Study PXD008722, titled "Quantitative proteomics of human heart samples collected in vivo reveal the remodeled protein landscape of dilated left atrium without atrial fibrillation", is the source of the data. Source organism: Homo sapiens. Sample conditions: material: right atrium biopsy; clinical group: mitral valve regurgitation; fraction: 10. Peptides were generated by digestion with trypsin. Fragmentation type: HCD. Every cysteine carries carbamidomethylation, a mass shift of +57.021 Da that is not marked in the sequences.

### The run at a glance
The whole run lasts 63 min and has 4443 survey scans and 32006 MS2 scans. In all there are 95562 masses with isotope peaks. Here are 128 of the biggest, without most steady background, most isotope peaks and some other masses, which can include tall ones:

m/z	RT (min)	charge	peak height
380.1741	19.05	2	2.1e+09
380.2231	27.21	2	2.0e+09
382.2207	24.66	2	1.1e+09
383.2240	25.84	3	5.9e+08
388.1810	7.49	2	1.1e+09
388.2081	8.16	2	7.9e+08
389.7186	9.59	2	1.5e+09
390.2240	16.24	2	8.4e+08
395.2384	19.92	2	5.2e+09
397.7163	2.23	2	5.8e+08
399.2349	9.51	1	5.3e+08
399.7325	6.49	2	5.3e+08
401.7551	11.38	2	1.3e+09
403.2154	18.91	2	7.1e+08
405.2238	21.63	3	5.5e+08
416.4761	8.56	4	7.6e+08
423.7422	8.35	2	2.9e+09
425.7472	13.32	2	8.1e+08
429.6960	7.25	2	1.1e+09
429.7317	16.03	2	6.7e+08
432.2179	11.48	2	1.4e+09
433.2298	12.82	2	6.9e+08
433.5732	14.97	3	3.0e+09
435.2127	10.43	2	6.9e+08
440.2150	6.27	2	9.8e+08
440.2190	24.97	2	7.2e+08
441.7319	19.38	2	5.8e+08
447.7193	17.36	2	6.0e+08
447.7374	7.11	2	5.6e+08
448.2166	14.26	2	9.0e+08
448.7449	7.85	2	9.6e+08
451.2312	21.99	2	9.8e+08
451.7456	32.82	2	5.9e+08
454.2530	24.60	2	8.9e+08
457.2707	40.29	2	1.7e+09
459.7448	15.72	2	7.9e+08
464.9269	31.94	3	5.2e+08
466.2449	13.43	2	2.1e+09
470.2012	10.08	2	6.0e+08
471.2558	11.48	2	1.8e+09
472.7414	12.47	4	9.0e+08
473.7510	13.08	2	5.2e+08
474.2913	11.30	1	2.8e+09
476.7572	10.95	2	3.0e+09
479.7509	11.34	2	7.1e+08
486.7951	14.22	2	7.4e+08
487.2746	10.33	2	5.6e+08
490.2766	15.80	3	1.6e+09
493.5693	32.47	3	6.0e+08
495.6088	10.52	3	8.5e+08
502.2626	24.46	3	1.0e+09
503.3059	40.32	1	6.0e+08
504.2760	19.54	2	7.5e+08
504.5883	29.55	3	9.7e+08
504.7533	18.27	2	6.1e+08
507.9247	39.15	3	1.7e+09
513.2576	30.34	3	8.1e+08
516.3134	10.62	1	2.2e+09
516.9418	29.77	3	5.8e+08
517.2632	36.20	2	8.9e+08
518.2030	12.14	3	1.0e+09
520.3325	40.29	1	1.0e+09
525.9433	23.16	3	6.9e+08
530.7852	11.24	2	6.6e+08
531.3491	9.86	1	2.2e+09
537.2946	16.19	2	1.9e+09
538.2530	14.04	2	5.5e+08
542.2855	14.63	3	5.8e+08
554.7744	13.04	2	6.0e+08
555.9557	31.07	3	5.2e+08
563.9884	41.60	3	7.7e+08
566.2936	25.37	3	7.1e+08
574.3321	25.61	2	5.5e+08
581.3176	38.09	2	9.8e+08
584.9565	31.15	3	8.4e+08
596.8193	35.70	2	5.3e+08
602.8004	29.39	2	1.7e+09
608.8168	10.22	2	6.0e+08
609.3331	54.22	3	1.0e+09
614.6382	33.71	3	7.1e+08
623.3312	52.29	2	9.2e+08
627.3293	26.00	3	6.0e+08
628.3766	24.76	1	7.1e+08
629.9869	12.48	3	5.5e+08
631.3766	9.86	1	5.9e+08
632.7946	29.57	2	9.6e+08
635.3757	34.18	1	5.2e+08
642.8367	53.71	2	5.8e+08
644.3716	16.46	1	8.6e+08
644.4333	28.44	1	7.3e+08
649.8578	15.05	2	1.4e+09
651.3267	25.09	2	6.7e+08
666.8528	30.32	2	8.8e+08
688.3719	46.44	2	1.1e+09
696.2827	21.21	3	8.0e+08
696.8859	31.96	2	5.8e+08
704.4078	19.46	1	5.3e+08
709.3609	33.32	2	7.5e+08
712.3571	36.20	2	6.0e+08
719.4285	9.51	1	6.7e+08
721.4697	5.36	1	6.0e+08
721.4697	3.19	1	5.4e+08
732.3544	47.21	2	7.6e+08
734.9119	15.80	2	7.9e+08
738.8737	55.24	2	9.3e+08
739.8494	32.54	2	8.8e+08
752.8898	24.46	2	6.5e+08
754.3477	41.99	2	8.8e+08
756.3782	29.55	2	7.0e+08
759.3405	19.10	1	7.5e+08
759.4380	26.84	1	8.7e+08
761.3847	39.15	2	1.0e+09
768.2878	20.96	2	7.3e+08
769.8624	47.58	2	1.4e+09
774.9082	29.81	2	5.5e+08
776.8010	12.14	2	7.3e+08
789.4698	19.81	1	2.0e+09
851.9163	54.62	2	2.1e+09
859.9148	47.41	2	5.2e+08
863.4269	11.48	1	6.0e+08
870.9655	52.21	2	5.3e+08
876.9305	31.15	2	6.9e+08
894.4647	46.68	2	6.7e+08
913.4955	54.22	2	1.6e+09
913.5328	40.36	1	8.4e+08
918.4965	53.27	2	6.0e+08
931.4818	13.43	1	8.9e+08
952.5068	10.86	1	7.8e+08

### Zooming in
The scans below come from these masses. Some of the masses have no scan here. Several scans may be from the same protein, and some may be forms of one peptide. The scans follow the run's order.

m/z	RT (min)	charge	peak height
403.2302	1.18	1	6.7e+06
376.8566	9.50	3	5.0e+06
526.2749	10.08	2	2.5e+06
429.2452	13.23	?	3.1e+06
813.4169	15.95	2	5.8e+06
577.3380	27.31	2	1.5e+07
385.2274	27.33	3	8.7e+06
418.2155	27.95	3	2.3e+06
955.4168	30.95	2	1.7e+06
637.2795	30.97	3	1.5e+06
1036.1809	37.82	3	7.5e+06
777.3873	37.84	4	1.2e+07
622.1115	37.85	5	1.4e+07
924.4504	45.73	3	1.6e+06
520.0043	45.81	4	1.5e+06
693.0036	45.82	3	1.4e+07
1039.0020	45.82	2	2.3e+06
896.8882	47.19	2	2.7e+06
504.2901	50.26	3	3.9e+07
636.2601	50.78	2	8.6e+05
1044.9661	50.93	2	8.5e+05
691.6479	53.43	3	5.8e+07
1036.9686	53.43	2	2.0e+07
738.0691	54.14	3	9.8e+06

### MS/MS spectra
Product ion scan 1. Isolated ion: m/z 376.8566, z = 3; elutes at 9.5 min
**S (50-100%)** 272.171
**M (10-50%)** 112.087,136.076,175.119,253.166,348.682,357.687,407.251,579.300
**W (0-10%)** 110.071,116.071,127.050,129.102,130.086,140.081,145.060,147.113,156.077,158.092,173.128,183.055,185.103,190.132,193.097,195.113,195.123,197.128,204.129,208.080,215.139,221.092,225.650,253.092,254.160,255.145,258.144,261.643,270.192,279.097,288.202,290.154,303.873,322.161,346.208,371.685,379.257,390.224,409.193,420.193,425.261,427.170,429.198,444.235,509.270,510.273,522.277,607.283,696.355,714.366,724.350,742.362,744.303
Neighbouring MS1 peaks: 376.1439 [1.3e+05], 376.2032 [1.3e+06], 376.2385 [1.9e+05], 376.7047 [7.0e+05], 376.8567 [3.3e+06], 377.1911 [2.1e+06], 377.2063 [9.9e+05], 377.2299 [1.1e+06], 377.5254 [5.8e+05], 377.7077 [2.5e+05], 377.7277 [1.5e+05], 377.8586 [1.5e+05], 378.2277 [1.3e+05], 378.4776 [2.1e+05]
Annotation: y1 +R 175.12, y2 +P 272.17, y5 +GYD 607.28, b2 +LR 270.19, b3 +H 407.25, b3 2+ 204.13, b4 +N(+0.98) 522.28, b4 2+ 261.64, b5 +G 579.30, b5 2+ 290.15, b6 +Y 742.36, b6 2+ 371.69, b7 2+ +D 429.20, y1-NH3 158.09, y2-H2O 254.16, y2-NH3 255.15, b2-NH3 253.17, b3-NH3 390.22, b3-H2O 2+ 195.12, b6-H2O 724.35, b7-H2O 2+ 420.19, a3 379.26, a6 714.37, int GY-CO 193.10, int GY 221.09, int HN(+0.98) 253.09, int YD 279.10, int RHN(+0.98) 409.19, H immonium 110.07, R-NH3 immonium 112.09, Y immonium 136.08
Best hit: LRHN(+0.98)GYDPR (99%)
Source protein: Creatine kinase S-type, mitochondrial (CKMT2, P17540)

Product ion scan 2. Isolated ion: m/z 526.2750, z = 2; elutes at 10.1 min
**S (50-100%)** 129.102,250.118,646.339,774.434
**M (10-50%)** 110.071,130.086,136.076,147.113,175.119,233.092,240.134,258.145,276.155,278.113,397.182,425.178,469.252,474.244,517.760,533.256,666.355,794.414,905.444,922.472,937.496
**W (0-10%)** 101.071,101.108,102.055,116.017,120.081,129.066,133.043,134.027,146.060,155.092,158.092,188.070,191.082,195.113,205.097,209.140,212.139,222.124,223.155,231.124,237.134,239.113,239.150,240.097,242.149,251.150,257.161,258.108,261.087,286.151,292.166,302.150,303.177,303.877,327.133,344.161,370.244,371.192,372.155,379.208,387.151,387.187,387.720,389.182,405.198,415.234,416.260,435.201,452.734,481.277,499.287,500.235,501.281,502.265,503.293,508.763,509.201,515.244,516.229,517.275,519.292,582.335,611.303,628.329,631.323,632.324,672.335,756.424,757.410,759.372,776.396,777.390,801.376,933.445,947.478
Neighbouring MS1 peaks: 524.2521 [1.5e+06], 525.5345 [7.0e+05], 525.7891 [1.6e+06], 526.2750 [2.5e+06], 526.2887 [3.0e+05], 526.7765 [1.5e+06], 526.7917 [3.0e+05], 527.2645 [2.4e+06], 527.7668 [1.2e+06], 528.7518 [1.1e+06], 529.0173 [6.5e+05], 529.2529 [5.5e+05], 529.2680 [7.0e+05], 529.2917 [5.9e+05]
Annotation: y1 +K 147.11, y2 +E 276.16, y3 +E 405.20, y4 +Q 533.26, y5 +L 646.34, y6 +K 774.43, y6 2+ 387.72, y7 +Y 937.50, y7 2+ 469.25, b2 +NY 278.11, b4 +KL 519.29, b6 +QE 776.40, y1-H2O 129.10, y1-NH3 130.09, y2-H2O 258.15, y3-H2O 387.19, y4-H2O 515.24, y4-NH3 516.23, y5-H2O 628.33, y6-H2O 756.42, y6-NH3 757.41, y6-NH3 2+ 379.21, b2-NH3 261.09, b3-NH3 389.18, b4-H2O 501.28, b4-NH3 502.27, b6-NH3 759.37, a2 250.12, prec-NH3 2+ 517.76, int QE-H2O 240.10, int LQ 242.15, int QE 258.11, int YK 292.17, int KLQ 370.24, int LQE 371.19, int QEE 387.15, int KLQE 499.29, int LQEE 500.24, Q immonium 101.07, K immonium 101.11, E immonium 102.06, Y immonium 136.08
Best hit: NYKLQEEK (99%)
Source protein: Nuclear receptor-binding protein (NRBP1, Q9UHY1)
Further peaks fit a co-eluting peptide: KQQYSIQR, 2+, precursor 525.79. Ions: y1 175.12, b2 257.16, y2 303.18, y3 416.26, y4 503.29, y5 666.36, y6 794.41, y7 922.47

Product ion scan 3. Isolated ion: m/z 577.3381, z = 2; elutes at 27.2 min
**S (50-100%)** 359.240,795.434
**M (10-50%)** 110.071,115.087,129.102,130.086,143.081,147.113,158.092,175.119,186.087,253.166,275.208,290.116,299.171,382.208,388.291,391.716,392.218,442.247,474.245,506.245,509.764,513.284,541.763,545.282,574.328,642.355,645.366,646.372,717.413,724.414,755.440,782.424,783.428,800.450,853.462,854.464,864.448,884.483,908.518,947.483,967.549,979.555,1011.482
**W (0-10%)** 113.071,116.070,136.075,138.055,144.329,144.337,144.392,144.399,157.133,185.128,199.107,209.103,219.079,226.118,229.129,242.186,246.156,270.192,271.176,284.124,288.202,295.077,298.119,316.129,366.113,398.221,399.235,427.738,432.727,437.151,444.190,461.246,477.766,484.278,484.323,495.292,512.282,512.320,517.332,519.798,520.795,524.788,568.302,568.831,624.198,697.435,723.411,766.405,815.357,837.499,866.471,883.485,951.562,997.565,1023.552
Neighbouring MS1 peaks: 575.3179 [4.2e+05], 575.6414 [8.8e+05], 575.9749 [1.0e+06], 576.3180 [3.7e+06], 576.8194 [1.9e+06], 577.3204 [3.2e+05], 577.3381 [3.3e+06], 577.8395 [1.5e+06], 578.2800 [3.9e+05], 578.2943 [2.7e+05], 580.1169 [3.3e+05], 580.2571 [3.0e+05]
Annotation: y1 +R 175.12, y2 +A 246.16, y3 +L 359.24, y6 +PAD 642.36, y7 +L 755.44, y8 +E 884.48, y9 2+ +R 520.80, b2 +LR 270.19, b3 +E 399.24, b4 +L 512.32, b7 +PAD 795.43, b7 2+ 398.22, b8 +L 908.52, b9 +A 979.56, y1-NH3 158.09, y2-NH3 229.13, y8-H2O 866.47, y9-NH3 1023.55, y9-NH3 2+ 512.28, b2-NH3 253.17, b3-NH3 382.21, b4-NH3 495.29, a4 484.32, a9 951.56, int PAD 284.12
Best hit: LRELPADLAR (99%)
Source protein: Leucine-rich repeat-containing protein 47 (LRRC47, Q8N1G4)
Further peaks fit a co-eluting peptide: NALAHALQSAR, 2+, precursor 576.32. Ions: b2 186.09, b3 299.17, y4 461.25, y5 574.33, y6 645.37, y7 782.42, y8 853.46

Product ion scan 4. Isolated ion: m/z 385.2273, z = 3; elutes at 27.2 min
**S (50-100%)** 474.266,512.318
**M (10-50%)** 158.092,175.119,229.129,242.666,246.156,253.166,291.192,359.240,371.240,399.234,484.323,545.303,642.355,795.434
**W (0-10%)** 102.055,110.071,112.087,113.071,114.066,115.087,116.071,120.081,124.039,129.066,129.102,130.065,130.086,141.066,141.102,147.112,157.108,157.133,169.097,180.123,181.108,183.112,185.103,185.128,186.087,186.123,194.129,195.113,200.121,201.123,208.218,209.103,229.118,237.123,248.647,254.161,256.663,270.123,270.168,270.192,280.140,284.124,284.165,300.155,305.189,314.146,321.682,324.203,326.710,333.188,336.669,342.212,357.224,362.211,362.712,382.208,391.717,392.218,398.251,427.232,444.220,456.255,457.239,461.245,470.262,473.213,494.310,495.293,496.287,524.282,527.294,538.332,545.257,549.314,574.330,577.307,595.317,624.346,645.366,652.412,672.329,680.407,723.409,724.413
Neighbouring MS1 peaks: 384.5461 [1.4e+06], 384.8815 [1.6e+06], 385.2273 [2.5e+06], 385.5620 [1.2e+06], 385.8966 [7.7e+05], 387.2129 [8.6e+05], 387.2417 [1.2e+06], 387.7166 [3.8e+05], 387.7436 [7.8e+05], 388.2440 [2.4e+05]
The same neutral mass as scan 3, in a different charge state and at about the same time. Recurring here: that scan's b2, b3, b4, b7, y1, y2, y3 and y6.
Annotation: y1 +R 175.12, y2 +A 246.16, y3 +L 359.24, y3 2+ 180.12, y4 +D 474.27, y5 +A 545.30, y6 +P 642.36, y6 2+ 321.68, b2 +LR 270.19, b3 +E 399.23, b3 2+ 200.12, b4 +L 512.32, b4 2+ 256.66, b5 2+ +P 305.19, b6 +A 680.41, b7 +D 795.43, y1-H2O 157.11, y1-NH3 158.09, y2-NH3 229.13, y3-NH3 342.21, y4-H2O 456.26, y4-NH3 457.24, y5-H2O 527.29, y6-H2O 624.35, b2-NH3 253.17, b3-NH3 382.21, b4-H2O 494.31, b4-NH3 495.29, a3 371.24, a4 484.32, a6 652.41, int PA-CO 141.10, int LA-CO 157.13, int PA 169.10, int LA 185.13, int DL-CO 201.12, int DL 229.12, int PAD 284.12, int ADL 300.16, int RELP 496.29, E immonium 102.06, R-NH3 immonium 112.09
Best hit: LRELPADLAR (99%)
Source protein: Leucine-rich repeat-containing protein 47 (LRRC47, Q8N1G4)
Further peaks fit a co-eluting peptide: NALAHALQSAR, 3+, precursor 384.55. Ions: b2 186.09, y3 333.19, y4 461.25, y5 574.33, y6 645.37

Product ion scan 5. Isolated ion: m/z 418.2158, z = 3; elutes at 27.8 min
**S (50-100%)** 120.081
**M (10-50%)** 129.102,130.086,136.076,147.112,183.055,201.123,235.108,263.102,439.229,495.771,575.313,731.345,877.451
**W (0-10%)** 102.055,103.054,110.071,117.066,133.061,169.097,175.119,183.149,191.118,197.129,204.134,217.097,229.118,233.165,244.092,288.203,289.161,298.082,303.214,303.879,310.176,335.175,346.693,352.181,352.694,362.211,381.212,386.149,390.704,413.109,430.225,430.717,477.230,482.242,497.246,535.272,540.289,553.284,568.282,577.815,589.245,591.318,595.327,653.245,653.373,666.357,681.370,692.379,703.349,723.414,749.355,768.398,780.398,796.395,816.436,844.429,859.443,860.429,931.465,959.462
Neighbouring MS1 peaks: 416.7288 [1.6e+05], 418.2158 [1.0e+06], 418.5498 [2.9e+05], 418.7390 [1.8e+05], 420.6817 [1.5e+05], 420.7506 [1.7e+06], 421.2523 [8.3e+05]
Annotation: y1 +K 147.11, y2 +Y 310.18, y3 +A 381.21, y5 +RE 666.36, y6 +N 780.40, y6 2+ 390.70, y7 +P 877.45, y7 2+ 439.23, y8 2+ +L 495.77, y9 2+ +D 553.28, b2 +FD 263.10, y1-H2O 129.10, y1-NH3 130.09, y7-H2O 859.44, y7-NH3 860.43, y7-H2O 2+ 430.23, y7-NH3 2+ 430.72, a2 235.11, int DL-CO 201.12, int DL 229.12, int PNRE 497.25, int PNREA 568.28, int PNREAY 731.35, E immonium 102.06, F immonium 120.08, Y immonium 136.08
Best hit: FDLPNREAYK (99%)
Source protein: Sarcalumenin (SRL, Q86TD4)

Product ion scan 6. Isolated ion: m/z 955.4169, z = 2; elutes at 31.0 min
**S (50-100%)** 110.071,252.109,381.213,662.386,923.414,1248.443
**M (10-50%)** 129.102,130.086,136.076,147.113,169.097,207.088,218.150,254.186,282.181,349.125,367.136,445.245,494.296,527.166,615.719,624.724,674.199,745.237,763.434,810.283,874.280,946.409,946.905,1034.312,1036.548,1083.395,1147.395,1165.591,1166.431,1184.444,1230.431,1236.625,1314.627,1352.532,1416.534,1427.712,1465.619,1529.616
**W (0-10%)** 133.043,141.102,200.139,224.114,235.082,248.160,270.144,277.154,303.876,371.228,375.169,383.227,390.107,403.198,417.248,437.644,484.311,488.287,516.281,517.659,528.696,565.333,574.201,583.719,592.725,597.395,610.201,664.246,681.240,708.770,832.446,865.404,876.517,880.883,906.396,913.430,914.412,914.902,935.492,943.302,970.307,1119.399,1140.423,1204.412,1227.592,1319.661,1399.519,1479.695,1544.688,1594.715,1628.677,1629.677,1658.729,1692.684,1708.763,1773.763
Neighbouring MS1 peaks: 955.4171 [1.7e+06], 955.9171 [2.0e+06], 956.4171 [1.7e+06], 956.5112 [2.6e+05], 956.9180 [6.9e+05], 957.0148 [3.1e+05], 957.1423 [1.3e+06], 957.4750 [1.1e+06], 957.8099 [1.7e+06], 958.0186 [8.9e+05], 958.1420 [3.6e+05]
Annotation: y1 +K 147.11, y2 +A 218.15, y3 +Y 381.21, y4 +I 494.30, y5 +A 565.33, y6 +P 662.39, y7 +T 763.43, y8 +L 876.52, y9 +C 1036.55, y10 +E 1165.59, y11 +A 1236.63, y14 +N(+0.98)CM(+15.99) 1658.73, b2 +HN 252.11, b3 +N(+0.98) 367.14, b4 +C 527.17, b5 +M(+15.99) 674.20, b6 +A 745.24, b7 +E 874.28, b8 +C 1034.31, b8 2+ 517.66, b9 +L 1147.40, b9 2+ 574.20, b10 +T 1248.44, b10 2+ 624.72, b12 +PA 1416.53, b12 2+ 708.77, b13 +I 1529.62, b14 +Y 1692.68, y1-H2O 129.10, y1-NH3 130.09, y2-H2O 200.14, y12-CH4SO 1319.66, y13-CH4SO 1479.70, y14-CH4SO 1594.72, y15-CH4SO 1708.76, b2-NH3 235.08, b3-H2O 349.13, b5-CH4SO 610.20, b6-CH4SO 681.24, b7-CH4SO 810.28, b8-CH4SO 970.31, b9-CH4SO 1083.40, b10-CH4SO 1184.44, b10-H2O 1230.43, b10-H2O 2+ 615.72, b11-H2O 2+ 664.25, b12-CH4SO 1352.53, b13-CH4SO 1465.62, b14-CH4SO 1628.68, a2 224.11, a9 1119.40, prec-CH4SO 2+ 923.41, prec-H2O 2+ 946.41, prec-NH3 2+ 946.91, int PA-CO 141.10, int PA 169.10, int TPA 270.14, int IY 277.15, int PAI 282.18, int CLT 375.17, int LTPA 383.23, int NN(+0.98)C 390.11, int PAIY 445.25, int PAIYA 516.28, H immonium 110.07, C(cam) immonium 133.04, Y immonium 136.08, b14-CH4SO 13C 1629.68
Best hit: HNN(+0.98)CM(+15.99)AECLTPAIYAK (99%)
Source protein: Creatine kinase S-type, mitochondrial (CKMT2, P17540)

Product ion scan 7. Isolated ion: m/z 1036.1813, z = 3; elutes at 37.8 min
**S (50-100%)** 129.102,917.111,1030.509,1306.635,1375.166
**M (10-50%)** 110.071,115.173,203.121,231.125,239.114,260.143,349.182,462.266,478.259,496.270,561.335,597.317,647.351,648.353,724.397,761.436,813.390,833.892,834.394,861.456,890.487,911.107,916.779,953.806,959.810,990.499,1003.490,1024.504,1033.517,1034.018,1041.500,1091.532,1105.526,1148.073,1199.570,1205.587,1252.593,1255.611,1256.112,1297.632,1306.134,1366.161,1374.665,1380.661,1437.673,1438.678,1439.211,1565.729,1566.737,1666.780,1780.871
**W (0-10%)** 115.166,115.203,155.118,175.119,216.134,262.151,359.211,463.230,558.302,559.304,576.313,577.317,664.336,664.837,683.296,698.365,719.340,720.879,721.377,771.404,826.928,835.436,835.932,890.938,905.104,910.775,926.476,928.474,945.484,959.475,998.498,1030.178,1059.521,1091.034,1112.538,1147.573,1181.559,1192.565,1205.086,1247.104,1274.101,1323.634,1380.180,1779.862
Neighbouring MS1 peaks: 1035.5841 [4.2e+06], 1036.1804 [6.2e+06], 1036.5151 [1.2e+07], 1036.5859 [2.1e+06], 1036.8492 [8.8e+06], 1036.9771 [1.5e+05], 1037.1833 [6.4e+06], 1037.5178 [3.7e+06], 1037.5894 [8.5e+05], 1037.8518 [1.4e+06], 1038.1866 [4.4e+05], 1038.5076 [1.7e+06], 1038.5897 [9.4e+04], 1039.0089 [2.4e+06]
Annotation: y1 +R 175.12, y2 +S 262.15, y3 +S 349.18, y4 +L 462.27, y5 +V 561.34, y6 +Y 724.40, y7 +H 861.46, y8 +E 990.50, y9 +D 1105.53, y10 +F 1252.59, y11 +Q 1380.66, y12 +G 1437.67, y12 2+ 719.34, y13 +Q 1565.73, y14 +T 1666.78, y14 2+ 833.89, y15 +I 1779.86, y18 2+ +ASK 1033.52, y19 2+ +D 1091.03, y20 2+ +L 1147.57, y21 2+ +D 1205.09, y22 2+ +T 1255.61, y23 2+ +T 1306.13, y24 2+ +H 1374.67, y24 3+ 916.78, y25 3+ +K 959.48, b3 +VMK 359.21, b4 +H 496.27, b5 +T 597.32, b6 +T 698.37, b7 +D 813.39, b8 +L 926.48, b9 +D 1041.50, b10 +A 1112.54, b11 +S 1199.57, b12 2+ +K 664.34, b13 2+ +I 720.88, b14 2+ +T 771.40, b15 2+ +Q 835.44, y16-H2O 2+ 945.48, y18-H2O 2+ 1024.50, y22-NH3 2+ 1247.10, y24-NH3 2+ 1366.16, b4-H2O 478.26, b11-H2O 1181.56, a2 203.12, prec-H2O 3+ 1030.18, prec-NH3 3+ 1030.51, int SK 216.13, int HT 239.11, int MK 260.14, H immonium 110.07, b12 2+ 13C 664.84, b13 2+ 13C 721.38, y14 2+ 13C 834.39, b15 2+ 13C 835.93, y18 2+ 13C 1034.02, y19 2+ 13C 1091.53, y21 2+ 13C 1205.59, y22 2+ 13C 1256.11, y23 2+ 13C 1306.64, y12 13C 1438.68, y13 13C 1566.74, y15 13C 1780.87
Best hit: VMKHTTDLDASKITQGQFDEHYVLSSR (99%)
Source protein: Creatine kinase S-type, mitochondrial (CKMT2, P17540)

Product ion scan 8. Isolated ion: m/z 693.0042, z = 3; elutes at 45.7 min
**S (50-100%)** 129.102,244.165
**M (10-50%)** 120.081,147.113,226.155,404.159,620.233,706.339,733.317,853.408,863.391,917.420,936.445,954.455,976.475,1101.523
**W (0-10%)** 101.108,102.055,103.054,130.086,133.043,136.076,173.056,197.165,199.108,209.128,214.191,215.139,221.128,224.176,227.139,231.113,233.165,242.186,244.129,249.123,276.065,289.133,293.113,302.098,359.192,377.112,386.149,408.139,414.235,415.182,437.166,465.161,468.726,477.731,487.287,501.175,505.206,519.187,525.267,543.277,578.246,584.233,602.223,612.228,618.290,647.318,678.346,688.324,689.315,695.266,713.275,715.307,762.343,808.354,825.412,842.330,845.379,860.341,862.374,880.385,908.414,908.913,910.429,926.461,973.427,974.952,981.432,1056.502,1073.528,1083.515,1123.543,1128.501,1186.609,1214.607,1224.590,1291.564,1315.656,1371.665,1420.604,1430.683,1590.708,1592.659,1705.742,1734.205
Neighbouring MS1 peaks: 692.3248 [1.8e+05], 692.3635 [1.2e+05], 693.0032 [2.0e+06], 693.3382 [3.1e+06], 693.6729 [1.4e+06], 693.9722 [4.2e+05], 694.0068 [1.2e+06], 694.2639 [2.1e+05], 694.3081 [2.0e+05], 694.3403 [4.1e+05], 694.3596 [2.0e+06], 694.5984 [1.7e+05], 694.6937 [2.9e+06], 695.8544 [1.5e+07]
Annotation: y1 +K 147.11, y2 +P 244.17, y3 +D 359.19, y4 +K 487.29, y5 +C 647.32, y6 +D 762.34, y7 +T 863.39, y8 +I 976.48, y9 +F 1123.54, y10 +T 1224.59, y11 +F 1371.67, y16 2+ 974.95, b2 +KI 242.19, b4 +GD 414.24, b5 +E 543.28, b6 +Y 706.34, b7 +F 853.41, b8 +T 954.46, b8 2+ 477.73, b9 +F 1101.52, b10 +I 1214.61, b11 +T 1315.66, b12 +D 1430.68, b13 +C 1590.71, b15 2+ +KD 917.42, y1-H2O 129.10, y1-NH3 130.09, y2-H2O 226.16, y2-NH3 227.14, y7-H2O 845.38, b2-H2O 224.18, b4-NH3 2+ 199.11, b5-H2O 525.27, b6-H2O 688.32, b6-NH3 689.32, b8-H2O 936.45, b8-H2O 2+ 468.73, b9-H2O 1083.52, b15-H2O 2+ 908.41, b15-NH3 2+ 908.91, a1 101.11, a2 214.19, a6 678.35, a7 825.41, a8 926.46, a9 1073.53, a10 1186.61, int GD 173.06, int IT 215.14, int FT-CO 221.13, int FT-H2O 231.11, int KD 244.13, int FT 249.12, int DC 276.07, int CK 289.13, int EY 293.11, int GDE 302.10, int TDC 377.11, int DCK 404.16, int DEY 408.14, int IGDE 415.18, int GDEY 465.16, int TDCK 505.21, int DCKD 519.19, E immonium 102.06, F immonium 120.08, C(cam) immonium 133.04, Y immonium 136.08
Best hit: KIGDEYFTFITDCKDPK (99%)
Source protein: T-complex protein 1 subunit gamma (CCT3, P49368)

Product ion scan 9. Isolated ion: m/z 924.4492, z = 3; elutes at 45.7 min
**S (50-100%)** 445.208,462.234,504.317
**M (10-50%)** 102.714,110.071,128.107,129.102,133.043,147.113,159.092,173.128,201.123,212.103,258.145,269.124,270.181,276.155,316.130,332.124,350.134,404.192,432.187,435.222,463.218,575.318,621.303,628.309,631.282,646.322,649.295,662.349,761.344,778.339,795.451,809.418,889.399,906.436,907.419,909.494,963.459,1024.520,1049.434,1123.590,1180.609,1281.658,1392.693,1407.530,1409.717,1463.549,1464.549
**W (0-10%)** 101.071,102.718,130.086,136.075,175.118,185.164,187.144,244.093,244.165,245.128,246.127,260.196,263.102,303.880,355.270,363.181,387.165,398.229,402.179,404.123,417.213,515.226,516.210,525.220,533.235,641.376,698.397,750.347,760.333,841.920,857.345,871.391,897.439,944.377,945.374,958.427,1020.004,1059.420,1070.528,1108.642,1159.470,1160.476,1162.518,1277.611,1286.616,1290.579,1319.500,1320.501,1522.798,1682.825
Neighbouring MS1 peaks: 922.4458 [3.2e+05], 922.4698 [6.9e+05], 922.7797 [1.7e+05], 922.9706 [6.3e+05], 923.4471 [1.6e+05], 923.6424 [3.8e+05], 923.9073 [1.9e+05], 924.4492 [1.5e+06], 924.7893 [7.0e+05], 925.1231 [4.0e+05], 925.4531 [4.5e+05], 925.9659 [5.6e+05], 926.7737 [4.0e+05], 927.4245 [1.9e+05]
Annotation: y1 +K 147.11, y2 +I 260.20, y4 +PF 504.32, y5 +H 641.38, y6 +G 698.40, y7 +P 795.45, y7 2+ 398.23, y8 +N 909.49, y9 +D 1024.52, y10 +V 1123.59, y11 +G 1180.61, y12 +T 1281.66, y13 +Q 1409.72, y14 +I 1522.80, y15 +C 1682.83, y15 2+ 841.92, y17 2+ +DQ 963.46, y18 2+ +L 1020.00, y19 2+ +T 1070.53, b2 +VT 201.12, y1-H2O 129.10, y1-NH3 130.09, y13-NH3 1392.69, y16-NH3 2+ 897.44, y23-NH3 2+ 1277.61, a2 173.13, a3 270.18, int TGV 258.15, int PNG 269.12, int QCI 402.18, int DQC 404.12, int PNGY 432.19, int GYTL 435.22, int PNGYT 533.24, int PNGYTL 646.32, Q immonium 101.07, H immonium 110.07, C(cam) immonium 133.04, Y immonium 136.08
Best hit: VTPNGYTLDQCIQTGVDNPGHPFIK (90%)
Source protein: Creatine kinase S-type, mitochondrial (CKMT2, P17540)

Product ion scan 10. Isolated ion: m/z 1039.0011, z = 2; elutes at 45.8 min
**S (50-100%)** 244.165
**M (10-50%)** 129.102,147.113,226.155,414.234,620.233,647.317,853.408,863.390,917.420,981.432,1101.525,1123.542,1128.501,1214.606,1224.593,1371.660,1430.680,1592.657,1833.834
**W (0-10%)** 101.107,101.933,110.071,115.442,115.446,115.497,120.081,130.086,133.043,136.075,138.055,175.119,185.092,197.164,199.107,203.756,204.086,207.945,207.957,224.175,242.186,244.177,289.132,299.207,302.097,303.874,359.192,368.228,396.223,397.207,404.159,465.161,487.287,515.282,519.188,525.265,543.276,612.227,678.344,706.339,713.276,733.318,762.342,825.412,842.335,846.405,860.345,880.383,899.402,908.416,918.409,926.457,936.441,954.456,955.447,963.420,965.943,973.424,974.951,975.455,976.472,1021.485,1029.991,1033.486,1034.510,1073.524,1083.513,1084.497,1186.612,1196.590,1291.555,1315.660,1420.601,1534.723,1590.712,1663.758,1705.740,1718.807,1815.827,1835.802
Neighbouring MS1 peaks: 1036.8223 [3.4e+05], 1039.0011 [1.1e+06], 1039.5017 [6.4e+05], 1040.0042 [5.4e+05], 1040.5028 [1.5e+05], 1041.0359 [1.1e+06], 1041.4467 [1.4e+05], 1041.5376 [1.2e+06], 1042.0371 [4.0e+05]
Same neutral mass as scan 8, at another charge and at about the same time. Shared peaks include that scan's y5, y6, y7, y8, y9, y10, y11 and y16 2+.
Annotation: y1 +K 147.11, y2 +P 244.17, y3 +D 359.19, y4 +K 487.29, y5 +C 647.32, y6 +D 762.34, y7 +T 863.39, y8 +I 976.47, y9 +F 1123.54, y10 +T 1224.59, y11 +F 1371.66, y12 +Y 1534.72, y13 +E 1663.76, y15 +GD 1835.80, y15 2+ 918.41, y16 2+ +I 974.95, b2 +KI 242.19, b3 +G 299.21, b4 +D 414.23, b5 +E 543.28, b6 +Y 706.34, b7 +F 853.41, b8 +T 954.46, b9 +F 1101.53, b10 +I 1214.61, b11 +T 1315.66, b12 +D 1430.68, b13 +C 1590.71, b14 +K 1718.81, b15 +D 1833.83, b15 2+ 917.42, b16 2+ +P 965.94, y1-H2O 129.10, y1-NH3 130.09, y2-H2O 226.16, b2-H2O 224.18, b4-H2O 396.22, b4-NH3 397.21, b5-H2O 525.27, b8-H2O 936.44, b9-H2O 1083.51, b9-NH3 1084.50, b10-H2O 1196.59, b15-H2O 1815.83, b15-H2O 2+ 908.42, a1 101.11, a5 515.28, a6 678.34, a7 825.41, a8 926.46, a9 1073.52, a10 1186.61, prec-H2O 2+ 1029.99, int CK 289.13, int GDE 302.10, int DCK 404.16, int GDEY 465.16, int DCKD 519.19, F immonium 120.08, C(cam) immonium 133.04, Y immonium 136.08, y16 2+ 13C 975.46
Best hit: KIGDEYFTFITDCKDPK (99%)
Source protein: T-complex protein 1 subunit gamma (CCT3, P49368)

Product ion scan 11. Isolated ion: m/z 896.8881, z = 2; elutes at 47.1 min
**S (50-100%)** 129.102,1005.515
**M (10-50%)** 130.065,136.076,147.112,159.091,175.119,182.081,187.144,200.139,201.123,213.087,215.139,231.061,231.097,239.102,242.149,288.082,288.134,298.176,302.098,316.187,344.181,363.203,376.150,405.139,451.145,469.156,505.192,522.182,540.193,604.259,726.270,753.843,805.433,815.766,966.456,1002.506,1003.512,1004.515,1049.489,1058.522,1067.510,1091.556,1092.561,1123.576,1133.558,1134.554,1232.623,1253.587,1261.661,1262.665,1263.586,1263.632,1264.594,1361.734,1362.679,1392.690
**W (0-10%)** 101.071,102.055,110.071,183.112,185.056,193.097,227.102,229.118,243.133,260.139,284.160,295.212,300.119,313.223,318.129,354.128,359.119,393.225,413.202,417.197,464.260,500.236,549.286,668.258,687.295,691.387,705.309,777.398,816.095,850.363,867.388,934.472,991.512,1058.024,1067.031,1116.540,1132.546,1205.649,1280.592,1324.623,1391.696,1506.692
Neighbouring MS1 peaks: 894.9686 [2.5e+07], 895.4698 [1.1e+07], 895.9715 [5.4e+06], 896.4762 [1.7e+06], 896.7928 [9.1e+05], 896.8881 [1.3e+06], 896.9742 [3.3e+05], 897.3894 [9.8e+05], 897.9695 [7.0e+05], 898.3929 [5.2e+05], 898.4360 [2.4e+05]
Annotation: y1 +Y 182.08, y2 +G 239.10, y3 +D 354.13, y4 +N(+0.98) 469.16, y5 +A 540.19, y6 +W 726.27, b2 +AK 200.14, b3 +Y 363.20, b7 867.39, b8 +V 966.46, b9 +T 1067.51, b10 +W 1253.59, b11 +A 1324.62, y4-H2O 451.15, y5-H2O 522.18, b2-NH3 183.11, b7-NH3 850.36, b9-H2O 1049.49, int N(+0.98)DG 288.08, int AN(+0.98)D 302.10, int AN(+0.98)DG 359.12, int YPD 376.15, int PDYE 505.19, int PDYEV 604.26, int PDYEVT 705.31, E immonium 102.06, Y immonium 136.08, W immonium 159.09
Best hit: AKYPDYEVTWAN(+0.98)DGY (99%)
Source protein: 14 kDa phosphohistidine phosphatase (PHPT1, Q9NRX4)

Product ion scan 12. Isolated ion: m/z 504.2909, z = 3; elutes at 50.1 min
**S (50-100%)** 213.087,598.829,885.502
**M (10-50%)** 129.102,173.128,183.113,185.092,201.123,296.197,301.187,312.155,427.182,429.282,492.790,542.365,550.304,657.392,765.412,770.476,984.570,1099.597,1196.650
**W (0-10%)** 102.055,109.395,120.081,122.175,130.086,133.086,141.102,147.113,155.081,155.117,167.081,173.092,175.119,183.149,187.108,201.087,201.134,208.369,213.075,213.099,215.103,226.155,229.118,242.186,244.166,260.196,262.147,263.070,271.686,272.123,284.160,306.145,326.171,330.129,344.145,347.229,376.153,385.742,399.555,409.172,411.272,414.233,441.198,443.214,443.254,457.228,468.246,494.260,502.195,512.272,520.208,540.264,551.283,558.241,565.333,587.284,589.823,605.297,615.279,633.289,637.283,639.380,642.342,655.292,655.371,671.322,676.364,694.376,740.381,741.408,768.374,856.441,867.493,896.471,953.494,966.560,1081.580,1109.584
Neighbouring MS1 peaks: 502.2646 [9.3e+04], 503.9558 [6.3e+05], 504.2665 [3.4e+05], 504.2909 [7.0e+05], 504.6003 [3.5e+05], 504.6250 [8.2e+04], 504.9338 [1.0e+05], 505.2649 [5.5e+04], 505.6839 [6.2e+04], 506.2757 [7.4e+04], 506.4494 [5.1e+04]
Annotation: none made
Best hit: no reliable match
Part of the spectrum fits: ISIPDVDLDLKGPK, 3+, precursor 503.96. Ions: y1 147.11, b2 201.12, y2 244.17, y3 301.19, y4 429.28, y5 542.37, y6 657.39, b7 740.38, y7 770.48, y8 885.50, y9 984.57, b10 1081.58, y10 1099.60, y11 1196.65

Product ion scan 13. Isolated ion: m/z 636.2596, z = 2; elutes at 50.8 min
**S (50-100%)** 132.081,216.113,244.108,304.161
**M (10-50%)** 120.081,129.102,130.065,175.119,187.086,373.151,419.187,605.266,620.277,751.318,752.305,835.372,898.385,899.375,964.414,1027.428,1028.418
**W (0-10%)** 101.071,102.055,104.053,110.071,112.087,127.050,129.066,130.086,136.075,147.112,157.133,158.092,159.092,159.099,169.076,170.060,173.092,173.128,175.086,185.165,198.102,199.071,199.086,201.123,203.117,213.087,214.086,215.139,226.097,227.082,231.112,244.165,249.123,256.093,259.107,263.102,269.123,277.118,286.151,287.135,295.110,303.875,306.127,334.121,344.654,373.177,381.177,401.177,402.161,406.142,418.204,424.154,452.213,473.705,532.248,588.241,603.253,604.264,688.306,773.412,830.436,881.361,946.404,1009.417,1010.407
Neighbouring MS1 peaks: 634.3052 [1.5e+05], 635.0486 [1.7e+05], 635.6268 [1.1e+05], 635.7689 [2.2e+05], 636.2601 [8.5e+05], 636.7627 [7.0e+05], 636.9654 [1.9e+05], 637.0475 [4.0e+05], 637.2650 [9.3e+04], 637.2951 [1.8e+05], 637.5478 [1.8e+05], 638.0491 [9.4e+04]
Annotation: y1 +R 175.12, y2 +E 304.16, y3 +N(+0.98) 419.19, y4 +W 605.27, y5 +M(+15.99) 752.31, y6 +F 899.38, y7 +E 1028.42, b2 +GW 244.11, b3 +E 373.15, y1-NH3 158.09, y2-H2O 286.15, y2-NH3 287.14, y3-H2O 401.18, y3-NH3 402.16, y4-NH3 588.24, y5-CH4SO 688.31, y6-CH4SO 835.37, y6-H2O 881.36, y7-CH4SO 964.41, y7-H2O 1010.41, b2-H2O 226.10, b5-CH4SO 603.25, a2 216.11, prec-CH4SO 2+ 604.26, int EF-CO 249.12, int EF-H2O 259.11, int EF 277.12, int FM(+15.99) 295.11, int M(+15.99)W-CO 306.13, int M(+15.99)W 334.12, int EFM(+15.99)-H2O 406.14, int EFM(+15.99) 424.15, E immonium 102.06, M immonium 104.05, R-NH3 immonium 112.09, F immonium 120.08, W immonium 159.09
Best hit: GWEFM(+15.99)WN(+0.98)ER (99%)
Source protein: Creatine kinase S-type, mitochondrial (CKMT2, P17540) (or a close relative)

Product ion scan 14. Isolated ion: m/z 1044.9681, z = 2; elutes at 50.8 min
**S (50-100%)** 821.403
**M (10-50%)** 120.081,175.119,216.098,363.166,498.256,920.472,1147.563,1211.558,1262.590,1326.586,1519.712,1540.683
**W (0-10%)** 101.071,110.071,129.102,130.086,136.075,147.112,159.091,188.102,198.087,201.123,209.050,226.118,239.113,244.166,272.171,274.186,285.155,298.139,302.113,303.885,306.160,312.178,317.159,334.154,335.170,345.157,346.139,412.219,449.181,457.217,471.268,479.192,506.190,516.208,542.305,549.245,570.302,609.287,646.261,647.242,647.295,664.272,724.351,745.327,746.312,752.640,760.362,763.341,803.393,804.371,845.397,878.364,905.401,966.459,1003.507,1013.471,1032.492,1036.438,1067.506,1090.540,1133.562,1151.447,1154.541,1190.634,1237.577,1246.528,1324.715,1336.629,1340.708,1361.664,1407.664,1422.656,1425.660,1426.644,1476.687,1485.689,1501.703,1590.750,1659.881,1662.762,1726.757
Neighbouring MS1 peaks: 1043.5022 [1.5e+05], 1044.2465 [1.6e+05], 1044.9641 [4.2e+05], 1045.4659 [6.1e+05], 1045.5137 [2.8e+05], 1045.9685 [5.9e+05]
Annotation: y1 +R 175.12, y2 +H 312.18, y3 +W 498.26, y5 +PE 724.35, y6 +P 821.40, y7 +V 920.47, y8 +M(+15.99) 1067.51, y9 +S 1154.54, y10 +G 1211.56, y11 +D 1326.59, y12 +V 1425.66, y13 +D 1540.68, y14 +W 1726.76, b2 +NT 216.10, b3 +F 363.17, b4 +W 549.25, b5 +D 664.27, b6 +V 763.34, b7 +D 878.36, y4-H2O 609.29, y6-H2O 803.39, y6-NH3 804.37, y8-CH4SO 1003.51, y9-CH4SO 1090.54, y10-CH4SO 1147.56, y11-CH4SO 1262.59, y12-CH4SO 1361.66, y13-CH4SO 1476.69, y14-CH4SO 1662.76, b2-H2O 198.09, b3-H2O 345.16, b3-NH3 346.14, b5-H2O 646.26, b5-NH3 647.24, b6-H2O 745.33, b6-NH3 746.31, b10-H2O 1151.45, a2 188.10, a3 335.17, int WD 302.11, int FW-CO 306.16, int FW 334.15, int FWD 449.18, int WDVD 516.21, int PPEWH 647.30, H immonium 110.07, F immonium 120.08, W immonium 159.09
Best hit: NTFWDVDGSM(+15.99)VPPEWHR (99%)
Source protein: NADH dehydrogenase [ubiquinone] 1 alpha subcomplex subunit 12 (NDUFA12, Q9UI09)

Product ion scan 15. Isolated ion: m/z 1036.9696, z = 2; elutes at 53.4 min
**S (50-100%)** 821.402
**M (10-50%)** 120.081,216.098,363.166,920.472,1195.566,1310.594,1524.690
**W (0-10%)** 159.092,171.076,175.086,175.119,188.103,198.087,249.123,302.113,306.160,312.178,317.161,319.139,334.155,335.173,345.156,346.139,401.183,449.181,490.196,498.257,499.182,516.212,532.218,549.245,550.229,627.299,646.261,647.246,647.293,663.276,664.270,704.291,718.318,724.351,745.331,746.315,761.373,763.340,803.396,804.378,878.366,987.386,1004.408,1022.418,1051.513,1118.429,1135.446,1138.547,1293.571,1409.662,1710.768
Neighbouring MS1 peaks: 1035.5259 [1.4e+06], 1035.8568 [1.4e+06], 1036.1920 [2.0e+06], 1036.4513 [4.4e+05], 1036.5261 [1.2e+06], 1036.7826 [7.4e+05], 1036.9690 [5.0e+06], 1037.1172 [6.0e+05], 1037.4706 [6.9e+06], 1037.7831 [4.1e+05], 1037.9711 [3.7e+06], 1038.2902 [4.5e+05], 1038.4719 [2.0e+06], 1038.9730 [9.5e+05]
Against scan 14, this peptide measures about 16.00 Da lighter. The peaks in common include that scan's b6, b7, y1, y2, y3, y5, y6 and y7. Shifted by that mass: scan 14's y8 to 1051.51, y9 to 1138.55, y10 to 1195.57, y11 to 1310.59, y12 to 1409.66.
Annotation: y1 +R 175.12, y2 +H 312.18, y3 +W 498.26, y4 +E 627.30, y5 +P 724.35, y6 +P 821.40, y7 +V 920.47, y8 +M 1051.51, y9 +S 1138.55, y10 +G 1195.57, y11 +D 1310.59, y12 +V 1409.66, y13 +D 1524.69, y14 +W 1710.77, b2 +NT 216.10, b3 +F 363.17, b4 +W 549.25, b5 +D 664.27, b6 +V 763.34, b7 +D 878.37, b9 +GS 1022.42, y6-H2O 803.40, y6-NH3 804.38, y11-NH3 1293.57, y11-NH3 2+ 647.29, b2-H2O 198.09, b3-H2O 345.16, b3-NH3 346.14, b4-NH3 532.22, b5-H2O 646.26, b5-NH3 647.25, b6-H2O 745.33, b6-NH3 746.32, b9-H2O 1004.41, b10-H2O 1135.45, a2 188.10, a3 335.17, int TF 249.12, int WD 302.11, int FW-CO 306.16, int FW 334.16, int WDV 401.18, int FWD 449.18, int WDVD 516.21, int TFWD 550.23, F immonium 120.08, W immonium 159.09
Best hit: NTFWDVDGSMVPPEWHR (99%)
Source protein: NADH dehydrogenase [ubiquinone] 1 alpha subcomplex subunit 12 (NDUFA12, Q9UI09)

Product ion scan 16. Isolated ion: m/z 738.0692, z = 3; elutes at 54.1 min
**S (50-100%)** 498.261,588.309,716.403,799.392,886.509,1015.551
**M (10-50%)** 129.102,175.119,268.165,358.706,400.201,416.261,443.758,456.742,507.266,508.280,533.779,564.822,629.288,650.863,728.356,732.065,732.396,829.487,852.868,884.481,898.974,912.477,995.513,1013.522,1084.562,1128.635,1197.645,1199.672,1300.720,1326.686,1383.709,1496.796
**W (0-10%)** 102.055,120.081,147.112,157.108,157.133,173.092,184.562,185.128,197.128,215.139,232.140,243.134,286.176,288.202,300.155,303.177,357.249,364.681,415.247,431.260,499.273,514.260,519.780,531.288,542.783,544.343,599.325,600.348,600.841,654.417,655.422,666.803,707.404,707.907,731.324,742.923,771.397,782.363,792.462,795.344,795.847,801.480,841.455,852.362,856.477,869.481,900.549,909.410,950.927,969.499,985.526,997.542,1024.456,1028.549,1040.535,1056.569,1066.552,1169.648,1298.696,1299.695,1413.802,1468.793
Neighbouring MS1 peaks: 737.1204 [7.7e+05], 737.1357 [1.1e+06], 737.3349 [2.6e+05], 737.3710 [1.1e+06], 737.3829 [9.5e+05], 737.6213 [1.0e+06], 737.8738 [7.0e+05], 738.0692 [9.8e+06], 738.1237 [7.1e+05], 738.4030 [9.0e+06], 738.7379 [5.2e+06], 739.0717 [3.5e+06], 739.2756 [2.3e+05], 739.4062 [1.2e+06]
Annotation: y1 +R 175.12, y2 +G 232.14, y3 +A 303.18, y4 +L 416.26, y5 +D 531.29, y6 +G 588.31, y7 +K 716.40, y7 2+ 358.71, y8 +L 829.49, y8 2+ 415.25, y9 +G 886.51, y9 2+ 443.76, y10 +E 1015.55, y10 2+ 508.28, y11 +L 1128.64, y11 2+ 564.82, y12 +A 1199.67, y13 +T 1300.72, y13 2+ 650.86, y14 +I 1413.80, y14 2+ 707.40, y15 2+ +A 742.92, y16 2+ +V 792.46, y20 2+ 1028.55, b4 514.26, b5 +N(+0.98) 629.29, b6 +V 728.36, b6 2+ 364.68, b7 +A 799.39, b7 2+ 400.20, b8 +I 912.48, b8 2+ 456.74, b9 +T 1013.52, b9 2+ 507.27, b10 +A 1084.56, b10 2+ 542.78, b11 +L 1197.65, b11 2+ 599.33, b12 +E 1326.69, b13 +G 1383.71, b14 +L 1496.80, b16 2+ +KG 841.46, b17 2+ +D 898.97, y1-H2O 157.11, y9-NH3 869.48, y10-H2O 997.54, y10-H2O 2+ 499.27, b7-NH3 782.36, b9-H2O 995.51, b9-H2O 2+ 498.26, b10-H2O 1066.55, b10-H2O 2+ 533.78, a7 771.40, a8 884.48, a9 985.53, a10 1056.57, a11 1169.65, a12 1298.70, a14 1468.79, prec-H2O 3+ 732.07, prec-NH3 3+ 732.40, int AI-CO 157.13, int TA 173.09, int AI 185.13, int IT-H2O 197.13, int IT 215.14, int LE 243.13, int AIT-H2O 268.17, int AIT 286.18, int LEG 300.16, E immonium 102.06, y14 2+ 13C 707.91, a12 13C 1299.70
Best hit: REVEN(+0.98)VAITALEGLKGDLAGR (98%)
Source protein: Creatine kinase S-type, mitochondrial (CKMT2, P17540)

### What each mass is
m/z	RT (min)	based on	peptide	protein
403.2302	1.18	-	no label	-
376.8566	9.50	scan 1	LRHN(+0.98)GYDPR	CKMT2
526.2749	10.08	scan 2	NYKLQEEK	NRBP1
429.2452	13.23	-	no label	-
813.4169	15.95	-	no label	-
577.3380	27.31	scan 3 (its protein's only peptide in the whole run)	LRELPADLAR	LRRC47 (rests on one peptide)
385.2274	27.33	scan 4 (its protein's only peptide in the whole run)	LRELPADLAR	LRRC47 (rests on one peptide)
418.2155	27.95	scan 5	FDLPNREAYK	SRL
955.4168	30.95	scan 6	HNN(+0.98)CM(+15.99)AECLTPAIYAK	CKMT2
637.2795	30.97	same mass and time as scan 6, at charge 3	HNN(+0.98)CM(+15.99)AECLTPAIYAK	CKMT2
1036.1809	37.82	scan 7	VMKHTTDLDASKITQGQFDEHYVLSSR	CKMT2
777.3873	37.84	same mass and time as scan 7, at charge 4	VMKHTTDLDASKITQGQFDEHYVLSSR	CKMT2
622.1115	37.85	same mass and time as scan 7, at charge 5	VMKHTTDLDASKITQGQFDEHYVLSSR	CKMT2
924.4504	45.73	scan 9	VTPNGYTLDQCIQTGVDNPGHPFIK	CKMT2
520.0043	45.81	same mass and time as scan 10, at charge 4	KIGDEYFTFITDCKDPK	CCT3
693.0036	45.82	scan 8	KIGDEYFTFITDCKDPK	CCT3
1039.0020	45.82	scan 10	KIGDEYFTFITDCKDPK	CCT3
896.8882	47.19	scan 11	AKYPDYEVTWAN(+0.98)DGY	PHPT1
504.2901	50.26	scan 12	no label	-
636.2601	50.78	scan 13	GWEFM(+15.99)WN(+0.98)ER	CKMT2 (or a close relative)
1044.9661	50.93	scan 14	NTFWDVDGSM(+15.99)VPPEWHR	NDUFA12
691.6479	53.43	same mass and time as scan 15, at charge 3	NTFWDVDGSMVPPEWHR	NDUFA12
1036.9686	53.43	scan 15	NTFWDVDGSMVPPEWHR	NDUFA12
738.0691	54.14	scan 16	REVEN(+0.98)VAITALEGLKGDLAGR	CKMT2

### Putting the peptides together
- Scans 1, 6, 7, 9, 13 and 16: 6 peptides of Creatine kinase S-type, mitochondrial (CKMT2, P17540). These scans cover residues 60-75, 80-104, 129-164, 186-206 and 302-310 of its 419 residues. 1 of the peptides could also come from a close relative.